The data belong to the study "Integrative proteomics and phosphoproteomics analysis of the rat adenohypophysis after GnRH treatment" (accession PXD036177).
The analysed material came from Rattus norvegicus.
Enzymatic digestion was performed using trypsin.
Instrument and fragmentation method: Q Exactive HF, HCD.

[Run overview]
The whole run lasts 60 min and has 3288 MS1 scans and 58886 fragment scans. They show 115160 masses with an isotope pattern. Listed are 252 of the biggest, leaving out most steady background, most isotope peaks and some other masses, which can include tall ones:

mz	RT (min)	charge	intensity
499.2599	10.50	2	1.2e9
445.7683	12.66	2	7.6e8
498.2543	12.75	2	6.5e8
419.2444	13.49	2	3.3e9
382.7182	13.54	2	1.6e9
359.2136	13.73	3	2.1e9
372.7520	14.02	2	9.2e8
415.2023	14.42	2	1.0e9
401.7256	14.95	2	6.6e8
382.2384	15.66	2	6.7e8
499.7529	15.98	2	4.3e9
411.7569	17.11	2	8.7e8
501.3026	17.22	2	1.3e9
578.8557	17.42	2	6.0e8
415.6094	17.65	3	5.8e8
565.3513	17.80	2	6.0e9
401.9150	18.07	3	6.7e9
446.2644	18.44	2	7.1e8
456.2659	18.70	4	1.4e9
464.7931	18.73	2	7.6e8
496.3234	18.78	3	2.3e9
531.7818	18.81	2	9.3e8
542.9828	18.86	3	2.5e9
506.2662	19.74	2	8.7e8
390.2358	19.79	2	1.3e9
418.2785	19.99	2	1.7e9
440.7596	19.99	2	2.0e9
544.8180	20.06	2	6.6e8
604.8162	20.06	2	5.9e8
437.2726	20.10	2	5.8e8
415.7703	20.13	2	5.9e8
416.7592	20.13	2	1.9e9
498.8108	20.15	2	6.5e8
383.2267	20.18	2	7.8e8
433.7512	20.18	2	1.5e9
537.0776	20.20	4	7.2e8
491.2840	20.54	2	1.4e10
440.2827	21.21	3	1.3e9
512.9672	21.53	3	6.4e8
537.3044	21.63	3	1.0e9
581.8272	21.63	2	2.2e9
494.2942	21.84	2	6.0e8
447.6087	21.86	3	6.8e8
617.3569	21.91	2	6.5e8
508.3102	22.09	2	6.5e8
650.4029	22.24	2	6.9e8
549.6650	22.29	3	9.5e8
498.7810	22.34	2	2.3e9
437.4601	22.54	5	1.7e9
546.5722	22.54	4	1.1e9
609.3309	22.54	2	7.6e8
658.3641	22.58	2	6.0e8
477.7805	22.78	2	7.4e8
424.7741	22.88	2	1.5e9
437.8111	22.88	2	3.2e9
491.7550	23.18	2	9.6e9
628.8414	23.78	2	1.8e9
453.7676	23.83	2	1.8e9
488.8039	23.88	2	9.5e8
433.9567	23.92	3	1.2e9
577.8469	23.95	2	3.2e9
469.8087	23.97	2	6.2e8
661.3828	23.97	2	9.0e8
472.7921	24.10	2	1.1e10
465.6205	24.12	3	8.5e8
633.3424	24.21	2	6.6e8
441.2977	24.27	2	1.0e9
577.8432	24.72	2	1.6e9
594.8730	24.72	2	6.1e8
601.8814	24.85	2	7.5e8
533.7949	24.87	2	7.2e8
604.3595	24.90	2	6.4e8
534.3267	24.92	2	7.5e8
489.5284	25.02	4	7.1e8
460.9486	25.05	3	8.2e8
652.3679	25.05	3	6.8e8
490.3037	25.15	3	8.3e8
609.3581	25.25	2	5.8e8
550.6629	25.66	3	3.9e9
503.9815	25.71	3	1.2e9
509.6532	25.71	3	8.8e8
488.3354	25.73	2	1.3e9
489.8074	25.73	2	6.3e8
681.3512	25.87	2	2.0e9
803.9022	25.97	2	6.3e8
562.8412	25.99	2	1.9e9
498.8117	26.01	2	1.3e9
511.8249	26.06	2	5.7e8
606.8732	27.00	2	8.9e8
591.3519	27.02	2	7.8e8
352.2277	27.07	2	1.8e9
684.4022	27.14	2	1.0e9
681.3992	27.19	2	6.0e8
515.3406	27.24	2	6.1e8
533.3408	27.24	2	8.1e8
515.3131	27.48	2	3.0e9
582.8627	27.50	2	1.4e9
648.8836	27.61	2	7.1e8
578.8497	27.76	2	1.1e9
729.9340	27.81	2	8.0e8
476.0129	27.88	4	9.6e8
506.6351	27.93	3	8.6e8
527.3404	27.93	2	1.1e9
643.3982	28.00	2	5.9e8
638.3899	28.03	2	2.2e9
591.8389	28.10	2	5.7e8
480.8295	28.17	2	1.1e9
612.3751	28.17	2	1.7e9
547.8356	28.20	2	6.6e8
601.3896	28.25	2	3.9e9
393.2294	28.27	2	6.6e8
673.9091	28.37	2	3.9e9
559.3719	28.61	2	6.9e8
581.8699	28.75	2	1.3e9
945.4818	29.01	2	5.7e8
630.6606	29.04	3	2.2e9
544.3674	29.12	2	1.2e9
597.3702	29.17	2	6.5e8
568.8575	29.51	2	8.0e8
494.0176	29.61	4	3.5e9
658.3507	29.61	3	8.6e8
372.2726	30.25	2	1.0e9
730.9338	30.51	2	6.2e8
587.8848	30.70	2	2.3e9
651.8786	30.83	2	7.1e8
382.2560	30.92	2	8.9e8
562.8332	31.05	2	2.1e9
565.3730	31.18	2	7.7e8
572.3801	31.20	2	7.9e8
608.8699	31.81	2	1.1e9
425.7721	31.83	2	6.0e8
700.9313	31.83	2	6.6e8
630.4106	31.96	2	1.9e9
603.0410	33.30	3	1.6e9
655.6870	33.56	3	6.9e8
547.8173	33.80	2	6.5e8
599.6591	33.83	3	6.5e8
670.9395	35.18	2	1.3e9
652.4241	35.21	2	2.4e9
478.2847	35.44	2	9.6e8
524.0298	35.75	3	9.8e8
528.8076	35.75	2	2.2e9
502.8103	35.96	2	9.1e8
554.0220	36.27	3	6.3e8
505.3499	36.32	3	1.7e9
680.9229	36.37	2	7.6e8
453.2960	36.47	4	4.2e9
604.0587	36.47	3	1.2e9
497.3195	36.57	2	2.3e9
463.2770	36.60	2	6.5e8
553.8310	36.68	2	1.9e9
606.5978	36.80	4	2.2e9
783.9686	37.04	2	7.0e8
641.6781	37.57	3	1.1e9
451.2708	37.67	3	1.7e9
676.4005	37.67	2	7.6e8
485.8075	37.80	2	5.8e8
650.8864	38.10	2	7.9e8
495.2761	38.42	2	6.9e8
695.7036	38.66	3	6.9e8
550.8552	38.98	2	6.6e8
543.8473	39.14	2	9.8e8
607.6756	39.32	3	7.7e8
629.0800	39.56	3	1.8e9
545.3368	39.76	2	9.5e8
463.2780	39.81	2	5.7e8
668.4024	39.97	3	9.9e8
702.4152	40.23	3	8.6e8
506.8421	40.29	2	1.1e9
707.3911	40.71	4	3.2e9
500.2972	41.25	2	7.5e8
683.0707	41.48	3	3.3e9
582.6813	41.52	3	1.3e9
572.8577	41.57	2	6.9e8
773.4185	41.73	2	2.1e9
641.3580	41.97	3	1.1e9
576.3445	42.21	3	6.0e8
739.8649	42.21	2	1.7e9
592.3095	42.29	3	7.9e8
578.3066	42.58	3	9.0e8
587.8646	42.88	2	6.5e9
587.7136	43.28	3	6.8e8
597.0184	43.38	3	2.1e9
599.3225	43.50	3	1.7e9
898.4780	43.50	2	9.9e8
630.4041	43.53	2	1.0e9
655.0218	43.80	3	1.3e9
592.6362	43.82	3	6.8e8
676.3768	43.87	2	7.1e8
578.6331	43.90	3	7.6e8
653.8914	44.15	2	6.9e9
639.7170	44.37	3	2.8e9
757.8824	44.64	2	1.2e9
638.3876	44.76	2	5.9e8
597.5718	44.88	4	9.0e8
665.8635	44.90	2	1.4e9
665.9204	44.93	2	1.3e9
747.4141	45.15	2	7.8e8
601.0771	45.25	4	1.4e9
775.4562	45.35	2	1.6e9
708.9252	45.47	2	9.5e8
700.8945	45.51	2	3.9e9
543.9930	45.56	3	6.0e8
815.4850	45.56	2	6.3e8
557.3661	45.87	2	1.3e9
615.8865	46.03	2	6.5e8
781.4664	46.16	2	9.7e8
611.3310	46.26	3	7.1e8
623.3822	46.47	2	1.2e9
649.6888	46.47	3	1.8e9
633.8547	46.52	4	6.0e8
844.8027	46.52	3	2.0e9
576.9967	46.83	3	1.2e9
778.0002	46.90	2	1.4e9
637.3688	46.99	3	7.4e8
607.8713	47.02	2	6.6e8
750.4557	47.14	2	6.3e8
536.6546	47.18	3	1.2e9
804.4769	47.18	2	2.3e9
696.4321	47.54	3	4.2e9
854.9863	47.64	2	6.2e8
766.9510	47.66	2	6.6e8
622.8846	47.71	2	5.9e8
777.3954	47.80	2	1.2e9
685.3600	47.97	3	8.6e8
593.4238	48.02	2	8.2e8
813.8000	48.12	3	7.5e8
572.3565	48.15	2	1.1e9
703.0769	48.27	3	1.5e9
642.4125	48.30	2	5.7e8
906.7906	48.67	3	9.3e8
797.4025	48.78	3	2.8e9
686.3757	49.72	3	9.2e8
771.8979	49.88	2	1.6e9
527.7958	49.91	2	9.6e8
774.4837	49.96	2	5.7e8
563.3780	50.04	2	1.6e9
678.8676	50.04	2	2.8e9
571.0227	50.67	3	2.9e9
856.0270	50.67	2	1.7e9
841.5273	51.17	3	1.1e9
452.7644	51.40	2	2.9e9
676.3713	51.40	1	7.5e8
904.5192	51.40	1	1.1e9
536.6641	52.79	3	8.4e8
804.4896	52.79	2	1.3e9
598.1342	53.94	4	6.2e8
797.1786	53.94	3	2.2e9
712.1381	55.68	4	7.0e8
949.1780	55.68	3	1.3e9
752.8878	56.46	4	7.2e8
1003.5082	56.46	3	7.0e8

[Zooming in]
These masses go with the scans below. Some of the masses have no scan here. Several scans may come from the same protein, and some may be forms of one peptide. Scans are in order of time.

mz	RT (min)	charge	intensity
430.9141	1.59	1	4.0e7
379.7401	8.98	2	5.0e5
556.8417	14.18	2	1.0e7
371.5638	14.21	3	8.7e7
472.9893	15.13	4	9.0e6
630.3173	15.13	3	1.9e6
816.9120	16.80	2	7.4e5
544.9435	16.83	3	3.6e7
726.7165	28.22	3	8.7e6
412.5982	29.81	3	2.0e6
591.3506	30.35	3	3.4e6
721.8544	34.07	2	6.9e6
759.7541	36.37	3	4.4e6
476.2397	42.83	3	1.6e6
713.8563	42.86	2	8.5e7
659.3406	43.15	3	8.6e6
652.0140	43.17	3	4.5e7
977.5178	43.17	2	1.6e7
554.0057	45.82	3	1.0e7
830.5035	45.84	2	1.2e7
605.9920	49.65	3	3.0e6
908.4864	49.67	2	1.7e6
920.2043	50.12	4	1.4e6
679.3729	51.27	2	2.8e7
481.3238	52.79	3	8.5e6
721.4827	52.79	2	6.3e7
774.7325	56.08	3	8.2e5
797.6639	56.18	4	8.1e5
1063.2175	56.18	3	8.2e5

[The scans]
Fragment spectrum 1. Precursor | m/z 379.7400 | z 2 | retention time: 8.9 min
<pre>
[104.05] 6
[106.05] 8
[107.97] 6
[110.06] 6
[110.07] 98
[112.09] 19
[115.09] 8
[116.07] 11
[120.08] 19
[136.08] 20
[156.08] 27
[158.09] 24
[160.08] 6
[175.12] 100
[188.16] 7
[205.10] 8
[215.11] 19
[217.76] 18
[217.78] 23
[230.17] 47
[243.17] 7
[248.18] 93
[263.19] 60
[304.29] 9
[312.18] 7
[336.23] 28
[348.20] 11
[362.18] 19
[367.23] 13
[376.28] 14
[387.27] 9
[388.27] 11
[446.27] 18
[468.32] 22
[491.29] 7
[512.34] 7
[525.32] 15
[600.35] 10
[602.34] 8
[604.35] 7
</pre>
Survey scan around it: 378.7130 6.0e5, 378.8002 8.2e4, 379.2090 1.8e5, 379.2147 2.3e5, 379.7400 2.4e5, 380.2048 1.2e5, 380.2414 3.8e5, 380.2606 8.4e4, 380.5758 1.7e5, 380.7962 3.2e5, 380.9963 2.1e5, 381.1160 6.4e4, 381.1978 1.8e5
Labelled peaks: -
Hits: unknown

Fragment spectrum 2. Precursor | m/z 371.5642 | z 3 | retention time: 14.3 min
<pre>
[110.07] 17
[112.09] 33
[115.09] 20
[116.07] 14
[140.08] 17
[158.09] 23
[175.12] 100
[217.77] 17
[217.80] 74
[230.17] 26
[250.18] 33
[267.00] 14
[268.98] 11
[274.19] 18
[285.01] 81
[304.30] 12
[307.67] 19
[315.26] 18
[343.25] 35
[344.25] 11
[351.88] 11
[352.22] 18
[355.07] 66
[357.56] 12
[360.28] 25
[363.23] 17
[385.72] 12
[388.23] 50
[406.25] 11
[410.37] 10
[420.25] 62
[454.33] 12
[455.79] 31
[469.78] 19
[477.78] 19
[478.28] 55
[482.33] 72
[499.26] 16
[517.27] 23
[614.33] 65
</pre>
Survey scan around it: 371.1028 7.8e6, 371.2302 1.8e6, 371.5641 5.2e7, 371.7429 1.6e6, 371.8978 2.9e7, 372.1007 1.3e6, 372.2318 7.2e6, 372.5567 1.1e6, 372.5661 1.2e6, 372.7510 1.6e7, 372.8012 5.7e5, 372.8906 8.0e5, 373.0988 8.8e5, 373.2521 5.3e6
Labelled peaks: 175.12 -> y1+ +R, 274.19 -> y2+ +V, 388.23 -> y3+ +N, 517.27 -> y4+ +E, 614.33 -> y5+ +P, 307.67 -> y5++, 385.72 -> y6++ +R, 343.25 -> b1+ +[TMT6plex]-L, 250.18 -> b2++ +R, 363.23 -> b4++ +PE, 420.25 -> b5++ +N, 158.09 -> y1-NH3+, 499.26 -> y4-H2O+, 482.33 -> b2-NH3+, 315.26 -> a1+, 112.09 -> immonium R-NH3, 230.17 -> whole tag
Hits:
- [TMT6plex]-LRPENVR (confidence 99%)
From: Insulin-degrading enzyme (Ide, P35559)

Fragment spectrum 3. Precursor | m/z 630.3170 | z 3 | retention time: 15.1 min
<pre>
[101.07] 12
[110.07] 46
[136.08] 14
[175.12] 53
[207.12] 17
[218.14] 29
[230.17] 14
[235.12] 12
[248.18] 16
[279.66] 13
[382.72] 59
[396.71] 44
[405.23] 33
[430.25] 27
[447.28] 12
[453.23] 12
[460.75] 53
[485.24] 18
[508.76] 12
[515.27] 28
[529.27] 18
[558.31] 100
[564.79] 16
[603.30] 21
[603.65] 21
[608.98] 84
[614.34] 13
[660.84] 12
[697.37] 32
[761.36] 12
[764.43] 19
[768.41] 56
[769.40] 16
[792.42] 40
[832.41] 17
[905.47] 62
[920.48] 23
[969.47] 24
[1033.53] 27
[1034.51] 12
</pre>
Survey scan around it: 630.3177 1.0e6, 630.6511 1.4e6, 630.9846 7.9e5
Labelled peaks: 175.12 -> y1+ +R, 614.34 -> y4+ +YYL, 761.36 -> y5+ +M[Oxidation], 832.41 -> y6+ +A, 969.47 -> y7+ +H, 485.24 -> y7++, 430.25 -> b2+ +[TMT6plex]-AE, 558.31 -> b3+ +Q, 792.42 -> b5+ +PH, 396.71 -> b5++, 920.48 -> b6+ +Q, 460.75 -> b6++, 529.27 -> b7++ +H, 564.79 -> b8++ +A, 697.37 -> y5-CH4SO+, 768.41 -> y6-CH4SO+, 905.47 -> y7-CH4SO+, 453.23 -> y7-CH4SO++, 1033.53 -> y8-CH4SO+, 764.43 -> a5+, 608.98 -> p-CH4SO+++, 207.12 -> internal PH-CO, 235.12 -> internal PH, 101.07 -> immonium Q, 110.07 -> immonium H, 136.08 -> immonium Y, 230.17 -> whole tag
Hits:
- [TMT6plex]-AEQPHQHAM[Oxidation]YYLR (confidence 99%)
From: Insulin-degrading enzyme (Ide, P35559)

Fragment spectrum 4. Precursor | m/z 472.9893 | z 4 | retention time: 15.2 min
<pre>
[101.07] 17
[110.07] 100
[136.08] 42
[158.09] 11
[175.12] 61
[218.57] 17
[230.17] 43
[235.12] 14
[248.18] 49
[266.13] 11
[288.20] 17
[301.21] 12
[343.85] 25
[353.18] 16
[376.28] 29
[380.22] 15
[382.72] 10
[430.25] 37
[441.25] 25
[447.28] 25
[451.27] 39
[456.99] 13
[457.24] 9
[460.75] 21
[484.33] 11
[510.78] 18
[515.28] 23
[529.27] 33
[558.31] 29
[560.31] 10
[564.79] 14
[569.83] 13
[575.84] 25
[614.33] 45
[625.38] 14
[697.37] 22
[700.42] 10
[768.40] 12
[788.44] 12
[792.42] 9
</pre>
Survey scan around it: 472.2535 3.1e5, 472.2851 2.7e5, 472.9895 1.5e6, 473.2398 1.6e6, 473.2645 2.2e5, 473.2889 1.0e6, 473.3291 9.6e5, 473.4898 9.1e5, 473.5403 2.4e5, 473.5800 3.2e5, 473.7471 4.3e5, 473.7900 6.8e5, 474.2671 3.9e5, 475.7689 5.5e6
The same neutral mass as scan 3, at another charge and at about the same time. The peaks in common include that scan's b2+, b3+, b5+, b6++, b7++, b8++, y1+ and y4+.
Labelled peaks: 175.12 -> y1+ +R, 288.20 -> y2+ +L, 451.27 -> y3+ +Y, 614.33 -> y4+ +Y, 301.21 -> b1+ +[TMT6plex]-A, 430.25 -> b2+ +E, 558.31 -> b3+ +Q, 792.42 -> b5+ +PH, 460.75 -> b6++ +Q, 529.27 -> b7++ +H, 353.18 -> b7+++, 564.79 -> b8++ +A, 158.09 -> y1-NH3+, 697.37 -> y5-CH4SO+, 768.40 -> y6-CH4SO+, 456.99 -> p-CH4SO++++, 235.12 -> internal PH, 266.13 -> internal HQ, 101.07 -> immonium Q, 110.07 -> immonium H, 136.08 -> immonium Y, 230.17 -> whole tag, 457.24 -> p-CH4SO++++ 13C
Hits:
- [TMT6plex]-AEQPHQHAM[Oxidation]YYLR (confidence 99%)
From: Insulin-degrading enzyme (Ide, P35559)

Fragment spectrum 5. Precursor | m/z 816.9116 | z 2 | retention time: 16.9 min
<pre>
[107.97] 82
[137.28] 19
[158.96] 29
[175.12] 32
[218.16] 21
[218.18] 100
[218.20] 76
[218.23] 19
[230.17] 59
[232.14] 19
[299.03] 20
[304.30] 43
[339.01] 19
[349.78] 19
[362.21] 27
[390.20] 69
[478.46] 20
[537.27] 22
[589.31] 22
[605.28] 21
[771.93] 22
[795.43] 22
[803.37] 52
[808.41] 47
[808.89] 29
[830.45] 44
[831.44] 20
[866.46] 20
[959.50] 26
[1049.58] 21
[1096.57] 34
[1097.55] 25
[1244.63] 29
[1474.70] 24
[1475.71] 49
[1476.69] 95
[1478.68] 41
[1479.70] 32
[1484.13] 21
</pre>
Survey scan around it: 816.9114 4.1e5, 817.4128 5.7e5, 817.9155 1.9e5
Labelled peaks: 175.12 -> y1+ +R, 232.14 -> y2+ +G, 830.45 -> y7+, 959.50 -> y8+ +E, 1096.57 -> y9+ +H, 390.20 -> b1+ +[TMT6plex]-C[Carbamidomethyl], 537.27 -> b2+ +F, 803.37 -> b4+ +HE, 362.21 -> a1+, 808.41 -> p-NH3++, 230.17 -> whole tag
Hits:
- [TMT6plex]-C[Carbamidomethyl]FHEQQTLQGR (confidence 99%)
From: Selenocysteine lyase (Scly, Q68FT9)

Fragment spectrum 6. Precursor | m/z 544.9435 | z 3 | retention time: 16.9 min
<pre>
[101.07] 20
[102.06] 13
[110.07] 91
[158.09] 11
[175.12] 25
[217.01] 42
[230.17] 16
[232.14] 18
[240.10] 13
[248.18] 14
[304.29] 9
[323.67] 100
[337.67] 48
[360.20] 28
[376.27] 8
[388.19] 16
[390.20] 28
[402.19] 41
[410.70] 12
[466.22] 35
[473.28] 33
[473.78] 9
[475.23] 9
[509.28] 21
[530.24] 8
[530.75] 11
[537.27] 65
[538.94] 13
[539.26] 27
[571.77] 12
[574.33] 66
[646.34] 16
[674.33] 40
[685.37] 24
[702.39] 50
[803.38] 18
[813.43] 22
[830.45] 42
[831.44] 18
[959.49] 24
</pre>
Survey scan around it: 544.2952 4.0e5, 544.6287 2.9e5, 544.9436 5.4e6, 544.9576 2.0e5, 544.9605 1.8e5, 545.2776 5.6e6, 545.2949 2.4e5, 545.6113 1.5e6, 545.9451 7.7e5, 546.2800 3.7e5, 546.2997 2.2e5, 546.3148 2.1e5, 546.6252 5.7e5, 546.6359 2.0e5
The same neutral mass as scan 5, in a different charge state and at about the same time. The peaks in common include that scan's b1+, b2+, b4+, y1+, y2+, y7+ and y8+.
Labelled peaks: 175.12 -> y1+ +R, 232.14 -> y2+ +G, 360.20 -> y3+ +Q, 473.28 -> y4+ +L, 574.33 -> y5+ +T, 702.39 -> y6+ +Q, 830.45 -> y7+ +Q, 959.49 -> y8+ +E, 390.20 -> b1+ +[TMT6plex]-C[Carbamidomethyl], 537.27 -> b2+ +F, 674.33 -> b3+ +H, 337.67 -> b3++, 803.38 -> b4+ +E, 402.19 -> b4++, 466.22 -> b5++ +Q, 530.24 -> b6++ +Q, 158.09 -> y1-NH3+, 685.37 -> y6-NH3+, 813.43 -> y7-NH3+, 571.77 -> b7-H2O++, 509.28 -> a2+, 646.34 -> a3+, 538.94 -> p-H2O+++, 539.26 -> p-NH3+++, 101.07 -> immonium Q, 102.06 -> immonium E, 110.07 -> immonium H, 230.17 -> whole tag
Hits:
- [TMT6plex]-C[Carbamidomethyl]FHEQQTLQGR (confidence 99%)
From: Selenocysteine lyase (Scly, Q68FT9)

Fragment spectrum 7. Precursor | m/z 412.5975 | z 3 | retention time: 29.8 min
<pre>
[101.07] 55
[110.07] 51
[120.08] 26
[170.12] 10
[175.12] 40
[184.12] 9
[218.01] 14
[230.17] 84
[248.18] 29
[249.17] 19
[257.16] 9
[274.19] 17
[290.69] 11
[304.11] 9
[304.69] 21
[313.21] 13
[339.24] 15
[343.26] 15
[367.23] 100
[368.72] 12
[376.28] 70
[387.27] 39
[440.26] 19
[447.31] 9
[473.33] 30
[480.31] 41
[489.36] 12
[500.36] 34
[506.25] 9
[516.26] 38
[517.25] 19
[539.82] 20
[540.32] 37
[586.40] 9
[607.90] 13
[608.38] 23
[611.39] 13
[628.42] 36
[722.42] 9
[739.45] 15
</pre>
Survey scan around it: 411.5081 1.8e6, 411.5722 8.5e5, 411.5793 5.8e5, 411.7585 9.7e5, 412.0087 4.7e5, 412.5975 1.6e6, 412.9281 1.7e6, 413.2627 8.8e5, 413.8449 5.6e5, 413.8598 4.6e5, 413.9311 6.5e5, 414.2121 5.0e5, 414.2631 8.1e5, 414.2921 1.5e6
Labelled peaks: 175.12 -> y1+ +R, 274.19 -> y2+ +V, 387.27 -> y3+ +L, 500.36 -> y4+ +L, 628.42 -> y5+ +Q, 367.23 -> b1+ +[TMT6plex]-H, 184.12 -> b1++, 480.31 -> b2+ +L, 608.38 -> b3+ +Q, 304.69 -> b3++, 368.72 -> b4++ +Q, 257.16 -> y2-NH3+, 611.39 -> y5-NH3+, 739.45 -> y6-NH3+, 339.24 -> a1+, 101.07 -> immonium Q, 110.07 -> immonium H, 230.17 -> whole tag
Hits:
- [TMT6plex]-HLQQLLVR (confidence 99%)
From: SZT2 subunit of KICSTOR complex (Szt2, D3ZUQ8)

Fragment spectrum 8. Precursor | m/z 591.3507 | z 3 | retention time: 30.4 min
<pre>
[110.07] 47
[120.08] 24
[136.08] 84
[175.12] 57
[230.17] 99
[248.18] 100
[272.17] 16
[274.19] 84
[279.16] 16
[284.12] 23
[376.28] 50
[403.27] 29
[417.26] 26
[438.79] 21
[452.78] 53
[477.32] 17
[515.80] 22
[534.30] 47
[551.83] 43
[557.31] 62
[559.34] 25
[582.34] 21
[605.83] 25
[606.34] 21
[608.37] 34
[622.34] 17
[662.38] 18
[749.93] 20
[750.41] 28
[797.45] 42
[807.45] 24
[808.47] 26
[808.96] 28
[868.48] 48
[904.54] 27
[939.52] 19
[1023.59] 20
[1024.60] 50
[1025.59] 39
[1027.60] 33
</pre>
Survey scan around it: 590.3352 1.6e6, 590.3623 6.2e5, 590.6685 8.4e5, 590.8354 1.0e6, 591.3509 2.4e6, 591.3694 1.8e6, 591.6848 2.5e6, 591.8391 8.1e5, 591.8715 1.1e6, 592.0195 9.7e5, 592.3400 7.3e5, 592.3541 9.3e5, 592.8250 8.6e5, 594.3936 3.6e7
Labelled peaks: 175.12 -> y1+ +R, 274.19 -> y2+ +V, 557.31 -> y5+ +PGE, 279.16 -> y5++, 868.48 -> y8+ +PTL, 939.52 -> y9+ +A, 904.54 -> b7+, 608.37 -> b10++ +PTL, 749.93 -> b13++ +PGE, 284.12 -> internal PGE, 230.17 -> whole tag
Hits:
- TK[TMT6plex]SSTVAPTLPGEVR (confidence 25%)
From: Ceruloplasmin (Cp, P13635), if the peptide is right

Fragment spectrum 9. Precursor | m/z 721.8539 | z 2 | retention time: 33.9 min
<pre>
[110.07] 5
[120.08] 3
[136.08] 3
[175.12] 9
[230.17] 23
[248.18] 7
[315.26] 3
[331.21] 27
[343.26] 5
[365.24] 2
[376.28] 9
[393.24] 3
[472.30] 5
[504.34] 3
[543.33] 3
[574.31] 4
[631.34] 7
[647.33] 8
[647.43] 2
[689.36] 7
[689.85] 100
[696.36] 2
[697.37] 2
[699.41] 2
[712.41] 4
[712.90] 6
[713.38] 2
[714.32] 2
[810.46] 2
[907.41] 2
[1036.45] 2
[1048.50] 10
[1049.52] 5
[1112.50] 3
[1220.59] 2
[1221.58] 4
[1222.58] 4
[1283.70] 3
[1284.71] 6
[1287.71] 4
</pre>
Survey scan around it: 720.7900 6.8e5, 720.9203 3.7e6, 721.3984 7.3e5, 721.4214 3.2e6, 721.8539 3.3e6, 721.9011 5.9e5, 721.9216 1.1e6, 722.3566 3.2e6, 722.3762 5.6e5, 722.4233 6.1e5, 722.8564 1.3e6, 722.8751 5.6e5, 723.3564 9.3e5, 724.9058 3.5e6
Labelled peaks: 175.12 -> y1+ +R, 331.21 -> y3+ +GV, 343.26 -> b1+ +[TMT6plex]-L, 472.30 -> b2+ +E, 543.33 -> b3+ +A, 1112.50 -> b7+, 907.41 -> y8-CH4SO+, 1036.45 -> y9-CH4SO+, 1048.50 -> b7-CH4SO+, 315.26 -> a1+, 689.85 -> p-CH4SO++, 120.08 -> immonium F, 230.17 -> whole tag
Hits:
- [TMT6plex]-LEAM[Oxidation]C[Carbamidomethyl]FDGVR (confidence 99%)
From: Eukaryotic translation initiation factor 1A (Eif1a, Q6VV72)

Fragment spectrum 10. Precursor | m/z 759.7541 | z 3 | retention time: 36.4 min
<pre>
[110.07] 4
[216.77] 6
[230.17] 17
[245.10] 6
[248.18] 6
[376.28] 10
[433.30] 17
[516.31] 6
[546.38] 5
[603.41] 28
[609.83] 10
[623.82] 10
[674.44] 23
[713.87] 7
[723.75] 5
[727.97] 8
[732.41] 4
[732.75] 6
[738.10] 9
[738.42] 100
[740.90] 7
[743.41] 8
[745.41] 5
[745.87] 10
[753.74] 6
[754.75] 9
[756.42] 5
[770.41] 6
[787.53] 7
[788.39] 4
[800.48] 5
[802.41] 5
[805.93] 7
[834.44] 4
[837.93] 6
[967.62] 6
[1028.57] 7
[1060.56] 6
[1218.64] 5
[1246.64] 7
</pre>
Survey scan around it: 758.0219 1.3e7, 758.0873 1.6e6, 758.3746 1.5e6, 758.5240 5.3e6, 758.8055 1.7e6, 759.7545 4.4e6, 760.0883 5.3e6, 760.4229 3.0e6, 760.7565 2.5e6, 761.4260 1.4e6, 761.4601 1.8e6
Labelled peaks: 376.28 -> y1+ +K[TMT6plex], 433.30 -> y2+ +G, 546.38 -> y3+ +L, 603.41 -> y4+ +G, 674.44 -> y5+ +A, 787.53 -> y6+ +I, 516.31 -> y8++ +PM[Oxidation], 1246.64 -> b9+, 623.82 -> b9++, 745.87 -> b11++ +PM[Oxidation], 802.41 -> b12++ +I, 837.93 -> b13++ +A, 967.62 -> y8-CH4SO+, 1218.64 -> a9+, 738.42 -> p-CH4SO+++, 753.74 -> p-H2O+++, 230.17 -> whole tag
Hits:
- [TMT6plex]-NFRPGTENTPM[Oxidation]IAGLGK[TMT6plex] (confidence 90%)
From: Selenocysteine lyase (Scly, Q68FT9)

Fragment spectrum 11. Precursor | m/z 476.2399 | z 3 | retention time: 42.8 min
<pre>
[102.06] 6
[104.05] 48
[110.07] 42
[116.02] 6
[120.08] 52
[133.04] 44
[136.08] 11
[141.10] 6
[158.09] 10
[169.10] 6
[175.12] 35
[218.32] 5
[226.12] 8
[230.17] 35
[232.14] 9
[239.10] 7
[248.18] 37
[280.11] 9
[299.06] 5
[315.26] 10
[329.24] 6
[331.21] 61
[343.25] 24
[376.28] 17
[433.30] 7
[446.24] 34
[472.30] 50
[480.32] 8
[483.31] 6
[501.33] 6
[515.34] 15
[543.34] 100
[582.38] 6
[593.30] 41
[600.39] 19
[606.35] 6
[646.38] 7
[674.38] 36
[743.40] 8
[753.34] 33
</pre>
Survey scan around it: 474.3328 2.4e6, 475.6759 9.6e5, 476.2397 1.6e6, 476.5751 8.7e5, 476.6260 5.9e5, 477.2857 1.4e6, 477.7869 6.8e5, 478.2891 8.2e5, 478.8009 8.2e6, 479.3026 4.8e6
Against scan 9, this peptide measures about 16.00 Da lighter. Recurring here: that scan's b1+, b2+, b3+, y1+ and y3+.
Labelled peaks: 175.12 -> y1+ +R, 331.21 -> y3+ +GV, 446.24 -> y4+ +D, 593.30 -> y5+ +F, 753.34 -> y6+ +C[Carbamidomethyl], 343.25 -> b1+ +[TMT6plex]-L, 472.30 -> b2+ +E, 543.34 -> b3+ +A, 674.38 -> b4+ +M, 158.09 -> y1-NH3+, 315.26 -> a1+, 515.34 -> a3+, 646.38 -> a4+, 102.06 -> immonium E, 104.05 -> immonium M, 120.08 -> immonium F, 133.04 -> immonium C(cam), 230.17 -> whole tag
Hits:
- [TMT6plex]-LEAMC[Carbamidomethyl]FDGVR (confidence 99%)
From: Eukaryotic translation initiation factor 1A (Eif1a, Q6VV72)

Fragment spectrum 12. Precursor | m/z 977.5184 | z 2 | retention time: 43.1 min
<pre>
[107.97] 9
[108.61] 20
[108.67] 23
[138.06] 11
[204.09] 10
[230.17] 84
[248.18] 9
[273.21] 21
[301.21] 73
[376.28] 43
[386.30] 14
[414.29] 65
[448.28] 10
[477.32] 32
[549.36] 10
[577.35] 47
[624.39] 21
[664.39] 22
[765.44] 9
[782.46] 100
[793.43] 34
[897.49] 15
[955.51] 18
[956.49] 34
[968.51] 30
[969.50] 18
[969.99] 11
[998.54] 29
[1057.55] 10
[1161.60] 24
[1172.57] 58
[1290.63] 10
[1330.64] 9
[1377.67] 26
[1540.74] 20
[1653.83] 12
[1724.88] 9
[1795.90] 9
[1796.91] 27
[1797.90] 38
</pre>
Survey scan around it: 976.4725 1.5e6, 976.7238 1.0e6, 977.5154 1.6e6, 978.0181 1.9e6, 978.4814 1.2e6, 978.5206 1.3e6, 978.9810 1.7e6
Labelled peaks: 376.28 -> y1+ +K[TMT6plex], 477.32 -> y2+ +T, 624.39 -> y3+ +F, 782.46 -> y5+ +GT, 897.49 -> y6+ +D, 998.54 -> y7+ +T, 1161.60 -> y8+ +Y, 1377.67 -> y10+ +SE, 1540.74 -> y11+ +Y, 1653.83 -> y12+ +L, 301.21 -> b1+ +[TMT6plex]-A, 414.29 -> b2+ +L, 577.35 -> b3+ +Y, 664.39 -> b4+ +S, 793.43 -> b5+ +E, 956.49 -> b6+ +Y, 1057.55 -> b7+ +T, 1172.57 -> b8+ +D, 1330.64 -> b10+ +GT, 765.44 -> y5-NH3+, 273.21 -> a1+, 386.30 -> a2+, 549.36 -> a3+, 968.51 -> p-H2O++, 230.17 -> whole tag
Hits:
- [TMT6plex]-ALYSEYTDGTFTK[TMT6plex] (confidence 99%)
From: Ceruloplasmin (Cp, P13635)

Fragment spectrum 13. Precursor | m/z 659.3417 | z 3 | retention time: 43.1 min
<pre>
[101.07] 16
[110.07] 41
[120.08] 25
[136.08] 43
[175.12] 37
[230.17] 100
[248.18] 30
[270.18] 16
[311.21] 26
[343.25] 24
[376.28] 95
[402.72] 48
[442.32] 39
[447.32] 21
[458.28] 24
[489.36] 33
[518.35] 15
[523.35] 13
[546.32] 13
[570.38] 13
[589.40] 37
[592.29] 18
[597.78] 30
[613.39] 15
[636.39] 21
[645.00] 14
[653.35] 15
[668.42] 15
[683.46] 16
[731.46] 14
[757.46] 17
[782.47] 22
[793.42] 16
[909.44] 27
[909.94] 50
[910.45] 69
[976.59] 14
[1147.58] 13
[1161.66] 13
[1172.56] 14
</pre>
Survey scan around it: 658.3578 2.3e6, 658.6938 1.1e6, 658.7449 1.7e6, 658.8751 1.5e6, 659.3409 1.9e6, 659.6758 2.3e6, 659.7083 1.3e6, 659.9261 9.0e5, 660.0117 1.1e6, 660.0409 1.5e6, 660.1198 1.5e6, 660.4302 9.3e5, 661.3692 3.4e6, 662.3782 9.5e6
Labelled peaks: -
Hits: not identified

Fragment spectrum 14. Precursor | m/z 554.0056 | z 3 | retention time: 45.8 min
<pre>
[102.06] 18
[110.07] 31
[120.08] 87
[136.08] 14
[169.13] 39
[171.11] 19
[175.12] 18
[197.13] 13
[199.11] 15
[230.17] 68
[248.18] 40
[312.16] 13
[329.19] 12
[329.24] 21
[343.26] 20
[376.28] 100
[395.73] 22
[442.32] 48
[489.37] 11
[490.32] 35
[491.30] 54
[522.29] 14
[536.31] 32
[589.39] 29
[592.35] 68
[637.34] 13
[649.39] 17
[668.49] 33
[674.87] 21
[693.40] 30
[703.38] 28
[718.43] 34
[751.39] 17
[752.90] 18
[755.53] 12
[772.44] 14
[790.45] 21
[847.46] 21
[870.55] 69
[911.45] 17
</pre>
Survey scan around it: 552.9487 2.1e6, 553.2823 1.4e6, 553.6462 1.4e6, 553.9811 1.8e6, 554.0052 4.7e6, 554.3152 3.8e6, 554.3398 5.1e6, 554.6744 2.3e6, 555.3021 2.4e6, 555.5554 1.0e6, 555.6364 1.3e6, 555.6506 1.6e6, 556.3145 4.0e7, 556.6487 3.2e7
Labelled peaks: 376.28 -> y1+ +K[TMT6plex], 491.30 -> y2+ +D, 592.35 -> y3+ +T, 693.40 -> y4+ +T, 790.45 -> y5+ +P, 395.73 -> y5++, 329.24 -> b1+ +[TMT6plex]-V, 442.32 -> b2+ +L, 668.49 -> b4+ +LI, 755.53 -> b5+ +S, 870.55 -> b6+ +D, 772.44 -> y5-H2O+, 171.11 -> internal PT-CO, 199.11 -> internal PT, 230.17 -> whole tag
Hits:
- [TMT6plex]-VLLISDPTTDK[TMT6plex] (confidence 99%)
From: Insulin-degrading enzyme (Ide, P35559)

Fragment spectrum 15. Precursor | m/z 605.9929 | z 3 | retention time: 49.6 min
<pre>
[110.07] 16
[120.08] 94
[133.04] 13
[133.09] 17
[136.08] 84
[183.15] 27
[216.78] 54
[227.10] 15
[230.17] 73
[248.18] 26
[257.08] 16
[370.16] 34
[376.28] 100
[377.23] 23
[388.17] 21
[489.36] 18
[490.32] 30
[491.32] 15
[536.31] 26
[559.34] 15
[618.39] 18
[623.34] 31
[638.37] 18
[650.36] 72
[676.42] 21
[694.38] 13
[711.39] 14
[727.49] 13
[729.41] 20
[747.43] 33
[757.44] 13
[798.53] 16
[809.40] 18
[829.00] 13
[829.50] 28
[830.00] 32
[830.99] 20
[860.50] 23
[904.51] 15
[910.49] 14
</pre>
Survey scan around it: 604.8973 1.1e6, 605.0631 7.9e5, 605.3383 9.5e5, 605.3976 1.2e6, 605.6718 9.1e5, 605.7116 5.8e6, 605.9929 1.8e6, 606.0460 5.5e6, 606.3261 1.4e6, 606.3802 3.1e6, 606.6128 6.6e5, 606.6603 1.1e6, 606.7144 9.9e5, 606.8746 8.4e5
Labelled peaks: 376.28 -> y1+ +K[TMT6plex], 536.31 -> y2+ +C[Carbamidomethyl], 623.34 -> y3+ +S, 694.38 -> y4+ +A, 809.40 -> y5+ +D, 377.23 -> b1+ +[TMT6plex]-F, 490.32 -> b2+ +L, 650.36 -> b3+ +C[Carbamidomethyl], 860.50 -> b5+ +PL, 729.41 -> b4-H2O+, 120.08 -> immonium F, 133.04 -> immonium C(cam), 230.17 -> whole tag
Hits:
- [TMT6plex]-FLC[Carbamidomethyl]PLFDASC[Carbamidomethyl]K[TMT6plex] (confidence 99%)
From: Insulin-degrading enzyme (Ide, P35559)

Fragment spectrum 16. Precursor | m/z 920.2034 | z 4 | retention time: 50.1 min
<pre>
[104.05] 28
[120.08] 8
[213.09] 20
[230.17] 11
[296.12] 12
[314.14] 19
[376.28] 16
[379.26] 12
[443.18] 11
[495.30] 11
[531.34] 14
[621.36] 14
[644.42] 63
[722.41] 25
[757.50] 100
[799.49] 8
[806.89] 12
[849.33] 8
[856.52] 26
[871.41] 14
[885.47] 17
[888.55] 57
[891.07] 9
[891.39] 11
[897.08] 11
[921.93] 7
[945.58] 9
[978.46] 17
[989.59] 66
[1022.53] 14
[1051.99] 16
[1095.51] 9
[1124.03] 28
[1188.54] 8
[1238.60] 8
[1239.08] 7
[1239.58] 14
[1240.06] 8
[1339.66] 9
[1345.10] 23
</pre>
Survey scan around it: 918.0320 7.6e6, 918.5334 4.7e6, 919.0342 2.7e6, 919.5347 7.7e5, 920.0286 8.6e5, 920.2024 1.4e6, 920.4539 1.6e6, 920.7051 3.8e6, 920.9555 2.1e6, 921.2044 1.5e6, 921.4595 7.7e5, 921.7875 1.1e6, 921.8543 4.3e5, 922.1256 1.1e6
Labelled peaks: 376.28 -> y1+ +K[TMT6plex], 621.36 -> y4+ +GGM, 722.41 -> y5+ +T, 885.47 -> y6+ +Y, 1022.53 -> y7+ +H, 1238.60 -> y9+ +TD, 1339.66 -> y10+ +T, 806.89 -> y12++ +C[Carbamidomethyl]L, 871.41 -> y13++ +E, 978.46 -> y15++ +DV, 1051.99 -> y16++ +F, 1095.51 -> y17++ +S, 1124.03 -> y18++ +G, 1188.54 -> y19++ +E, 1239.08 -> y20++ +T, 1345.10 -> y22++ +PD, 897.08 -> y22+++, 531.34 -> b3+ +[TMT6plex]-SLT, 644.42 -> b4+ +L, 757.50 -> b5+ +L, 888.55 -> b6+ +M, 989.59 -> b7+ +T, 213.09 -> internal PD, 296.12 -> internal TPD-H2O, 314.14 -> internal TPD, 443.18 -> internal PDTE, 104.05 -> immonium M, 120.08 -> immonium F, 230.17 -> whole tag, 1239.58 -> y20++ 13C
Hits:
- [TMT6plex]-SLTLLMTPDTEGSFDVEC[Carbamidomethyl]LTTDHYTGGMK[TMT6plex] (confidence 99%)
From: Ceruloplasmin (Cp, P13635)

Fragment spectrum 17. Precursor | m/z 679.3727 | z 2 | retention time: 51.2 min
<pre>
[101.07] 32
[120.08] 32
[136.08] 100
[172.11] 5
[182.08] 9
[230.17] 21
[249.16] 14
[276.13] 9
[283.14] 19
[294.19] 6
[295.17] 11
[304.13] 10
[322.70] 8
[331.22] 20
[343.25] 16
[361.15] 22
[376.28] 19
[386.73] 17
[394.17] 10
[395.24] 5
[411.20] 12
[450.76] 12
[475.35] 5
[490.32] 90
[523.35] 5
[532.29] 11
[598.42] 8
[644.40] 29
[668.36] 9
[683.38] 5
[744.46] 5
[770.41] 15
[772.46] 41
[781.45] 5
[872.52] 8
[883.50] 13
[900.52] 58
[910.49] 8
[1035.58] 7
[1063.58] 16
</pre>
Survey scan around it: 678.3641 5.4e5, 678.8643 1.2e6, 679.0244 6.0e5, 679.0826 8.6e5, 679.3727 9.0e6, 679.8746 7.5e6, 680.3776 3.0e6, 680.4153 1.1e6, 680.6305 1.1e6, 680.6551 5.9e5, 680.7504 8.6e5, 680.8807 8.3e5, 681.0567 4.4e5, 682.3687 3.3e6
Labelled peaks: 182.08 -> y1+ +Y, 295.17 -> y2+ +L, 343.25 -> b1+ +[TMT6plex]-L, 490.32 -> b2+ +F, 644.40 -> b4+ +PG, 772.46 -> b5+ +Q, 900.52 -> b6+ +Q, 1063.58 -> b7+ +Y, 883.50 -> b6-NH3+, 744.46 -> a5+, 872.52 -> a6+, 1035.58 -> a7+, 283.14 -> internal PGQ, 411.20 -> internal PGQQ, 101.07 -> immonium Q, 120.08 -> immonium F, 136.08 -> immonium Y, 230.17 -> whole tag
Hits:
- [TMT6plex]-LFPGQQYLY (confidence 99%)
From: Ceruloplasmin (Cp, P13635)

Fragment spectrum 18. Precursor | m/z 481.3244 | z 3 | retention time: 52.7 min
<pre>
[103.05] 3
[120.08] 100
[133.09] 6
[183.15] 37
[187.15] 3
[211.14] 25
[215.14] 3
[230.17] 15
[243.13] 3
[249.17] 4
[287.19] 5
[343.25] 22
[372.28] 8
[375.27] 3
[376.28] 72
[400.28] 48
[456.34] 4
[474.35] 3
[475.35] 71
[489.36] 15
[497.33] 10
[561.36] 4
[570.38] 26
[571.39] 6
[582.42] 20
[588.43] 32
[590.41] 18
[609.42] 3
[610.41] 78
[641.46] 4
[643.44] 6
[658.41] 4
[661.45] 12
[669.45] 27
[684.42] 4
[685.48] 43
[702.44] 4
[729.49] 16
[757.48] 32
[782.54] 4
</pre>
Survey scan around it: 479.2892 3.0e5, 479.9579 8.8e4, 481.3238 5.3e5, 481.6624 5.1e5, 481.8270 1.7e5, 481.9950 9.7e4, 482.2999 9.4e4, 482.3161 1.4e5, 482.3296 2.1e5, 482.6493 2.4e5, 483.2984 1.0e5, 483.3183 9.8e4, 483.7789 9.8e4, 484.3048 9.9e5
Labelled peaks: 376.28 -> y1+ +K[TMT6plex], 475.35 -> y2+ +V, 588.43 -> y3+ +L, 685.48 -> y4+ +P, 343.25 -> y4++, 287.19 -> b1+ +[TMT6plex]-G, 400.28 -> b2+ +L, 497.33 -> b3+ +P, 610.41 -> b4+ +L, 757.48 -> b5+ +F, 372.28 -> a2+, 582.42 -> a4+, 729.49 -> a5+, 183.15 -> internal LP-CO, 211.14 -> internal LP, 120.08 -> immonium F, 230.17 -> whole tag
Hits:
- [TMT6plex]-GLPLFPLVK[TMT6plex] (confidence 99%)
From: Insulin-degrading enzyme (Ide, P35559)

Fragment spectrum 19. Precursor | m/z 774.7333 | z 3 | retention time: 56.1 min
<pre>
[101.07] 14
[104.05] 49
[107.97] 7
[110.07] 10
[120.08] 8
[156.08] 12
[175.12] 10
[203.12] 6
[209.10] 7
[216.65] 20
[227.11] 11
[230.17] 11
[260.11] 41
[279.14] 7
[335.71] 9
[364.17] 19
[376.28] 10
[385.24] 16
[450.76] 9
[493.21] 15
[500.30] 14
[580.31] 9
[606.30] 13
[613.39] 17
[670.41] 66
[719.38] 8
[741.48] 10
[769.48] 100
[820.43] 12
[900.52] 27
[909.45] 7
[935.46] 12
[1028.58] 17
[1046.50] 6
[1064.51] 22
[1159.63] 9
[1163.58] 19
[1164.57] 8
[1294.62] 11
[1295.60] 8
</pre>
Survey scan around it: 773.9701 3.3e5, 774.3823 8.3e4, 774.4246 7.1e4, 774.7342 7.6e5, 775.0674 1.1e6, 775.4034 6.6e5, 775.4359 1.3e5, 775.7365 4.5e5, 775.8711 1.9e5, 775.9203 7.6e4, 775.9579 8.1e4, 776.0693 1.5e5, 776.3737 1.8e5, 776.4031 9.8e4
Labelled peaks: 156.08 -> y1+ +H, 227.11 -> y2+ +A, 364.17 -> y3+ +H, 493.21 -> y4+ +E, 606.30 -> y5+ +I, 719.38 -> y6+ +L, 820.43 -> y7+ +T, 935.46 -> y8+ +D, 1064.51 -> y9+ +E, 1163.58 -> y10+ +V, 1294.62 -> y11+ +M, 500.30 -> b3+ +[TMT6plex]-QAA, 613.39 -> b4+ +L, 670.41 -> b5+ +G, 769.48 -> b6+ +V, 900.52 -> b7+ +M, 1028.58 -> b8+ +Q, 1159.63 -> b9+ +M, 209.10 -> y2-H2O+, 1046.50 -> y9-H2O+, 741.48 -> a6+, 260.11 -> internal MQ, 101.07 -> immonium Q, 104.05 -> immonium M, 110.07 -> immonium H, 230.17 -> whole tag
Hits:
- [TMT6plex]-QAALGVMQMVEDTLIEHAH (confidence 99%)
From: Insulin-degrading enzyme (Ide, P35559)

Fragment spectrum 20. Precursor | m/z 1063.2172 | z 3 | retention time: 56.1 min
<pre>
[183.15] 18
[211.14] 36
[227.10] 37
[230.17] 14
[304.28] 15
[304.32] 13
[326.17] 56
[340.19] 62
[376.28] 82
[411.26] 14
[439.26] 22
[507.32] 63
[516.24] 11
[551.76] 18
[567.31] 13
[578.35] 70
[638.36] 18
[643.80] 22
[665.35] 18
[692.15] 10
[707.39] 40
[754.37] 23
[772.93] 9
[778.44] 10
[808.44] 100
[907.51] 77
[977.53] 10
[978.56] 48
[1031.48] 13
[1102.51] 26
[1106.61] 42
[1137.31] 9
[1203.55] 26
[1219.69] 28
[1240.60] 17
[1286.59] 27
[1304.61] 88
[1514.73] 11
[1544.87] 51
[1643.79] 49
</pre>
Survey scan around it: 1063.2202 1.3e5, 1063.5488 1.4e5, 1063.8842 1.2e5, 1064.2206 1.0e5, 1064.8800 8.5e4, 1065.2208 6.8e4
Labelled peaks: 376.28 -> y1+ +K[TMT6plex], 507.32 -> y2+ +M, 578.35 -> y3+ +A, 707.39 -> y4+ +E, 808.44 -> y5+ +T, 907.51 -> y6+ +V, 978.56 -> y7+ +A, 1106.61 -> y8+ +Q, 1219.69 -> y9+ +I, 1544.87 -> y12+ +PEV, 772.93 -> y12++, 754.37 -> b4+, 1031.48 -> b6+ +YN, 1102.51 -> b7+ +A, 1203.55 -> b8+ +T, 1304.61 -> b9+ +T, 1514.73 -> b11+ +PL, 1643.79 -> b12+ +E, 1240.60 -> b9-CH4SO+, 1286.59 -> b9-H2O+, 183.15 -> internal PL-CO, 211.14 -> internal PL, 227.10 -> internal EP, 326.17 -> internal PEV, 340.19 -> internal PLE, 439.26 -> internal PEVI, 567.31 -> internal PEVIQ, 638.36 -> internal PEVIQA, 665.35 -> internal PLEPEV, 230.17 -> whole tag
Hits:
- [TMT6plex]-VYM[Oxidation]DYNATTPLEPEVIQAVTEAMK[TMT6plex] (confidence 99%)
From: Selenocysteine lyase (Scly, Q68FT9)

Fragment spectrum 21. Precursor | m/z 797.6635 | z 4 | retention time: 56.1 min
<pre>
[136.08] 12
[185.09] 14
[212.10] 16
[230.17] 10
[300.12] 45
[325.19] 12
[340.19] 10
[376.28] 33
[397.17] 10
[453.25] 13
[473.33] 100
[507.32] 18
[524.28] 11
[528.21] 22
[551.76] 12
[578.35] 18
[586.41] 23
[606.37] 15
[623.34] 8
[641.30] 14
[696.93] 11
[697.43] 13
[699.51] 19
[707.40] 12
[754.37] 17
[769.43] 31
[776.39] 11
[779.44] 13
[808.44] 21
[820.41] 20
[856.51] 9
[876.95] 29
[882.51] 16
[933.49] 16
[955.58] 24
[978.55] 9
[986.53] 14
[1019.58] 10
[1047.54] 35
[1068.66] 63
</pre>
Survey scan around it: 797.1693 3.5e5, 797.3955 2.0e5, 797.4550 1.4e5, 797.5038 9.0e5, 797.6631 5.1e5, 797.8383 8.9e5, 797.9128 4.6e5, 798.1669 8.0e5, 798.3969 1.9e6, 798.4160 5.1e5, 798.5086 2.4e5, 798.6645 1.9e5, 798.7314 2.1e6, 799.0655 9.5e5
Same neutral mass as scan 20, in a different charge state and at about the same time. Recurring here: that scan's b4+, y1+, y2+, y3+, y4+, y5+ and y7+.
Labelled peaks: 376.28 -> y1+ +K[TMT6plex], 507.32 -> y2+ +M, 578.35 -> y3+ +A, 707.40 -> y4+ +E, 808.44 -> y5+ +T, 978.55 -> y7+ +AV, 754.37 -> b4+, 136.08 -> immonium Y, 230.17 -> whole tag
Hits:
- [TMT6plex]-VYM[Oxidation]DYNATTPLEPEVIQAVTEAMK[TMT6plex] (confidence 90%)
From: Selenocysteine lyase (Scly, Q68FT9)

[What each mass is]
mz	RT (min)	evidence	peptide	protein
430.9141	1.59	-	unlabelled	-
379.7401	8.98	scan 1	unlabelled	-
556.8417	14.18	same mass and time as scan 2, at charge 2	[TMT6plex]-LRPENVR	Ide
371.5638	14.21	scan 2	[TMT6plex]-LRPENVR	Ide
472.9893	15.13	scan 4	[TMT6plex]-AEQPHQHAM[Oxidation]YYLR	Ide
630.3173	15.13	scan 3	[TMT6plex]-AEQPHQHAM[Oxidation]YYLR	Ide
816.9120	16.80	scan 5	[TMT6plex]-C[Carbamidomethyl]FHEQQTLQGR	Scly
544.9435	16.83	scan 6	[TMT6plex]-C[Carbamidomethyl]FHEQQTLQGR	Scly
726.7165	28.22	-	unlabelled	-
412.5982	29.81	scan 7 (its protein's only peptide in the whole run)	[TMT6plex]-HLQQLLVR	Szt2 (rests on one peptide)
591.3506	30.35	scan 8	TK[TMT6plex]SSTVAPTLPGEVR (only a guess)	Cp, if the peptide is right
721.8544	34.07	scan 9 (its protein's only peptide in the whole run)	[TMT6plex]-LEAM[Oxidation]C[Carbamidomethyl]FDGVR	Eif1a (rests on one peptide)
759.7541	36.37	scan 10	[TMT6plex]-NFRPGTENTPM[Oxidation]IAGLGK[TMT6plex]	Scly
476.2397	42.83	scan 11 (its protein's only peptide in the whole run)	[TMT6plex]-LEAMC[Carbamidomethyl]FDGVR	Eif1a (rests on one peptide)
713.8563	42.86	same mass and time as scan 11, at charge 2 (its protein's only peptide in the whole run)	[TMT6plex]-LEAMC[Carbamidomethyl]FDGVR	Eif1a (rests on one peptide)
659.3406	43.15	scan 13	unlabelled	-
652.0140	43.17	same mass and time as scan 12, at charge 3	[TMT6plex]-ALYSEYTDGTFTK[TMT6plex]	Cp
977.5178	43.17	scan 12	[TMT6plex]-ALYSEYTDGTFTK[TMT6plex]	Cp
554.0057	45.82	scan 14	[TMT6plex]-VLLISDPTTDK[TMT6plex]	Ide
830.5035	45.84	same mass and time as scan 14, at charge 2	[TMT6plex]-VLLISDPTTDK[TMT6plex]	Ide
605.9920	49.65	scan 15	[TMT6plex]-FLC[Carbamidomethyl]PLFDASC[Carbamidomethyl]K[TMT6plex]	Ide
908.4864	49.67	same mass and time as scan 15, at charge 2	[TMT6plex]-FLC[Carbamidomethyl]PLFDASC[Carbamidomethyl]K[TMT6plex]	Ide
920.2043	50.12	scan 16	[TMT6plex]-SLTLLMTPDTEGSFDVEC[Carbamidomethyl]LTTDHYTGGMK[TMT6plex]	Cp
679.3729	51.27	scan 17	[TMT6plex]-LFPGQQYLY	Cp
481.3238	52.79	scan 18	[TMT6plex]-GLPLFPLVK[TMT6plex]	Ide
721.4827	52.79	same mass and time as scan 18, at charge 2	[TMT6plex]-GLPLFPLVK[TMT6plex]	Ide
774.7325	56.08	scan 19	[TMT6plex]-QAALGVMQMVEDTLIEHAH	Ide
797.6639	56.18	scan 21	[TMT6plex]-VYM[Oxidation]DYNATTPLEPEVIQAVTEAMK[TMT6plex]	Scly
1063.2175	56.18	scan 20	[TMT6plex]-VYM[Oxidation]DYNATTPLEPEVIQAVTEAMK[TMT6plex]	Scly

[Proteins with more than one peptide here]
- Scans 2, 3, 4, 14, 15, 18 and 19: 6 peptides of Insulin-degrading enzyme (Ide, P35559). These scans cover residues 75-85, 169-179, 471-477, 675-687, 736-754 and 1001-1009 of its 1019 residues.
- Scans 5, 6, 10, 20 and 21: 3 peptides of Selenocysteine lyase (Scly, Q68FT9). These scans cover residues 20-43, 101-111 and 279-295 of its 432 residues.
- Scans 12, 16 and 17: 3 peptides of Ceruloplasmin (Cp, P13635). These scans cover residues 70-82, 149-157 and 676-704 of its 1059 residues. Scan 8 may belong here too.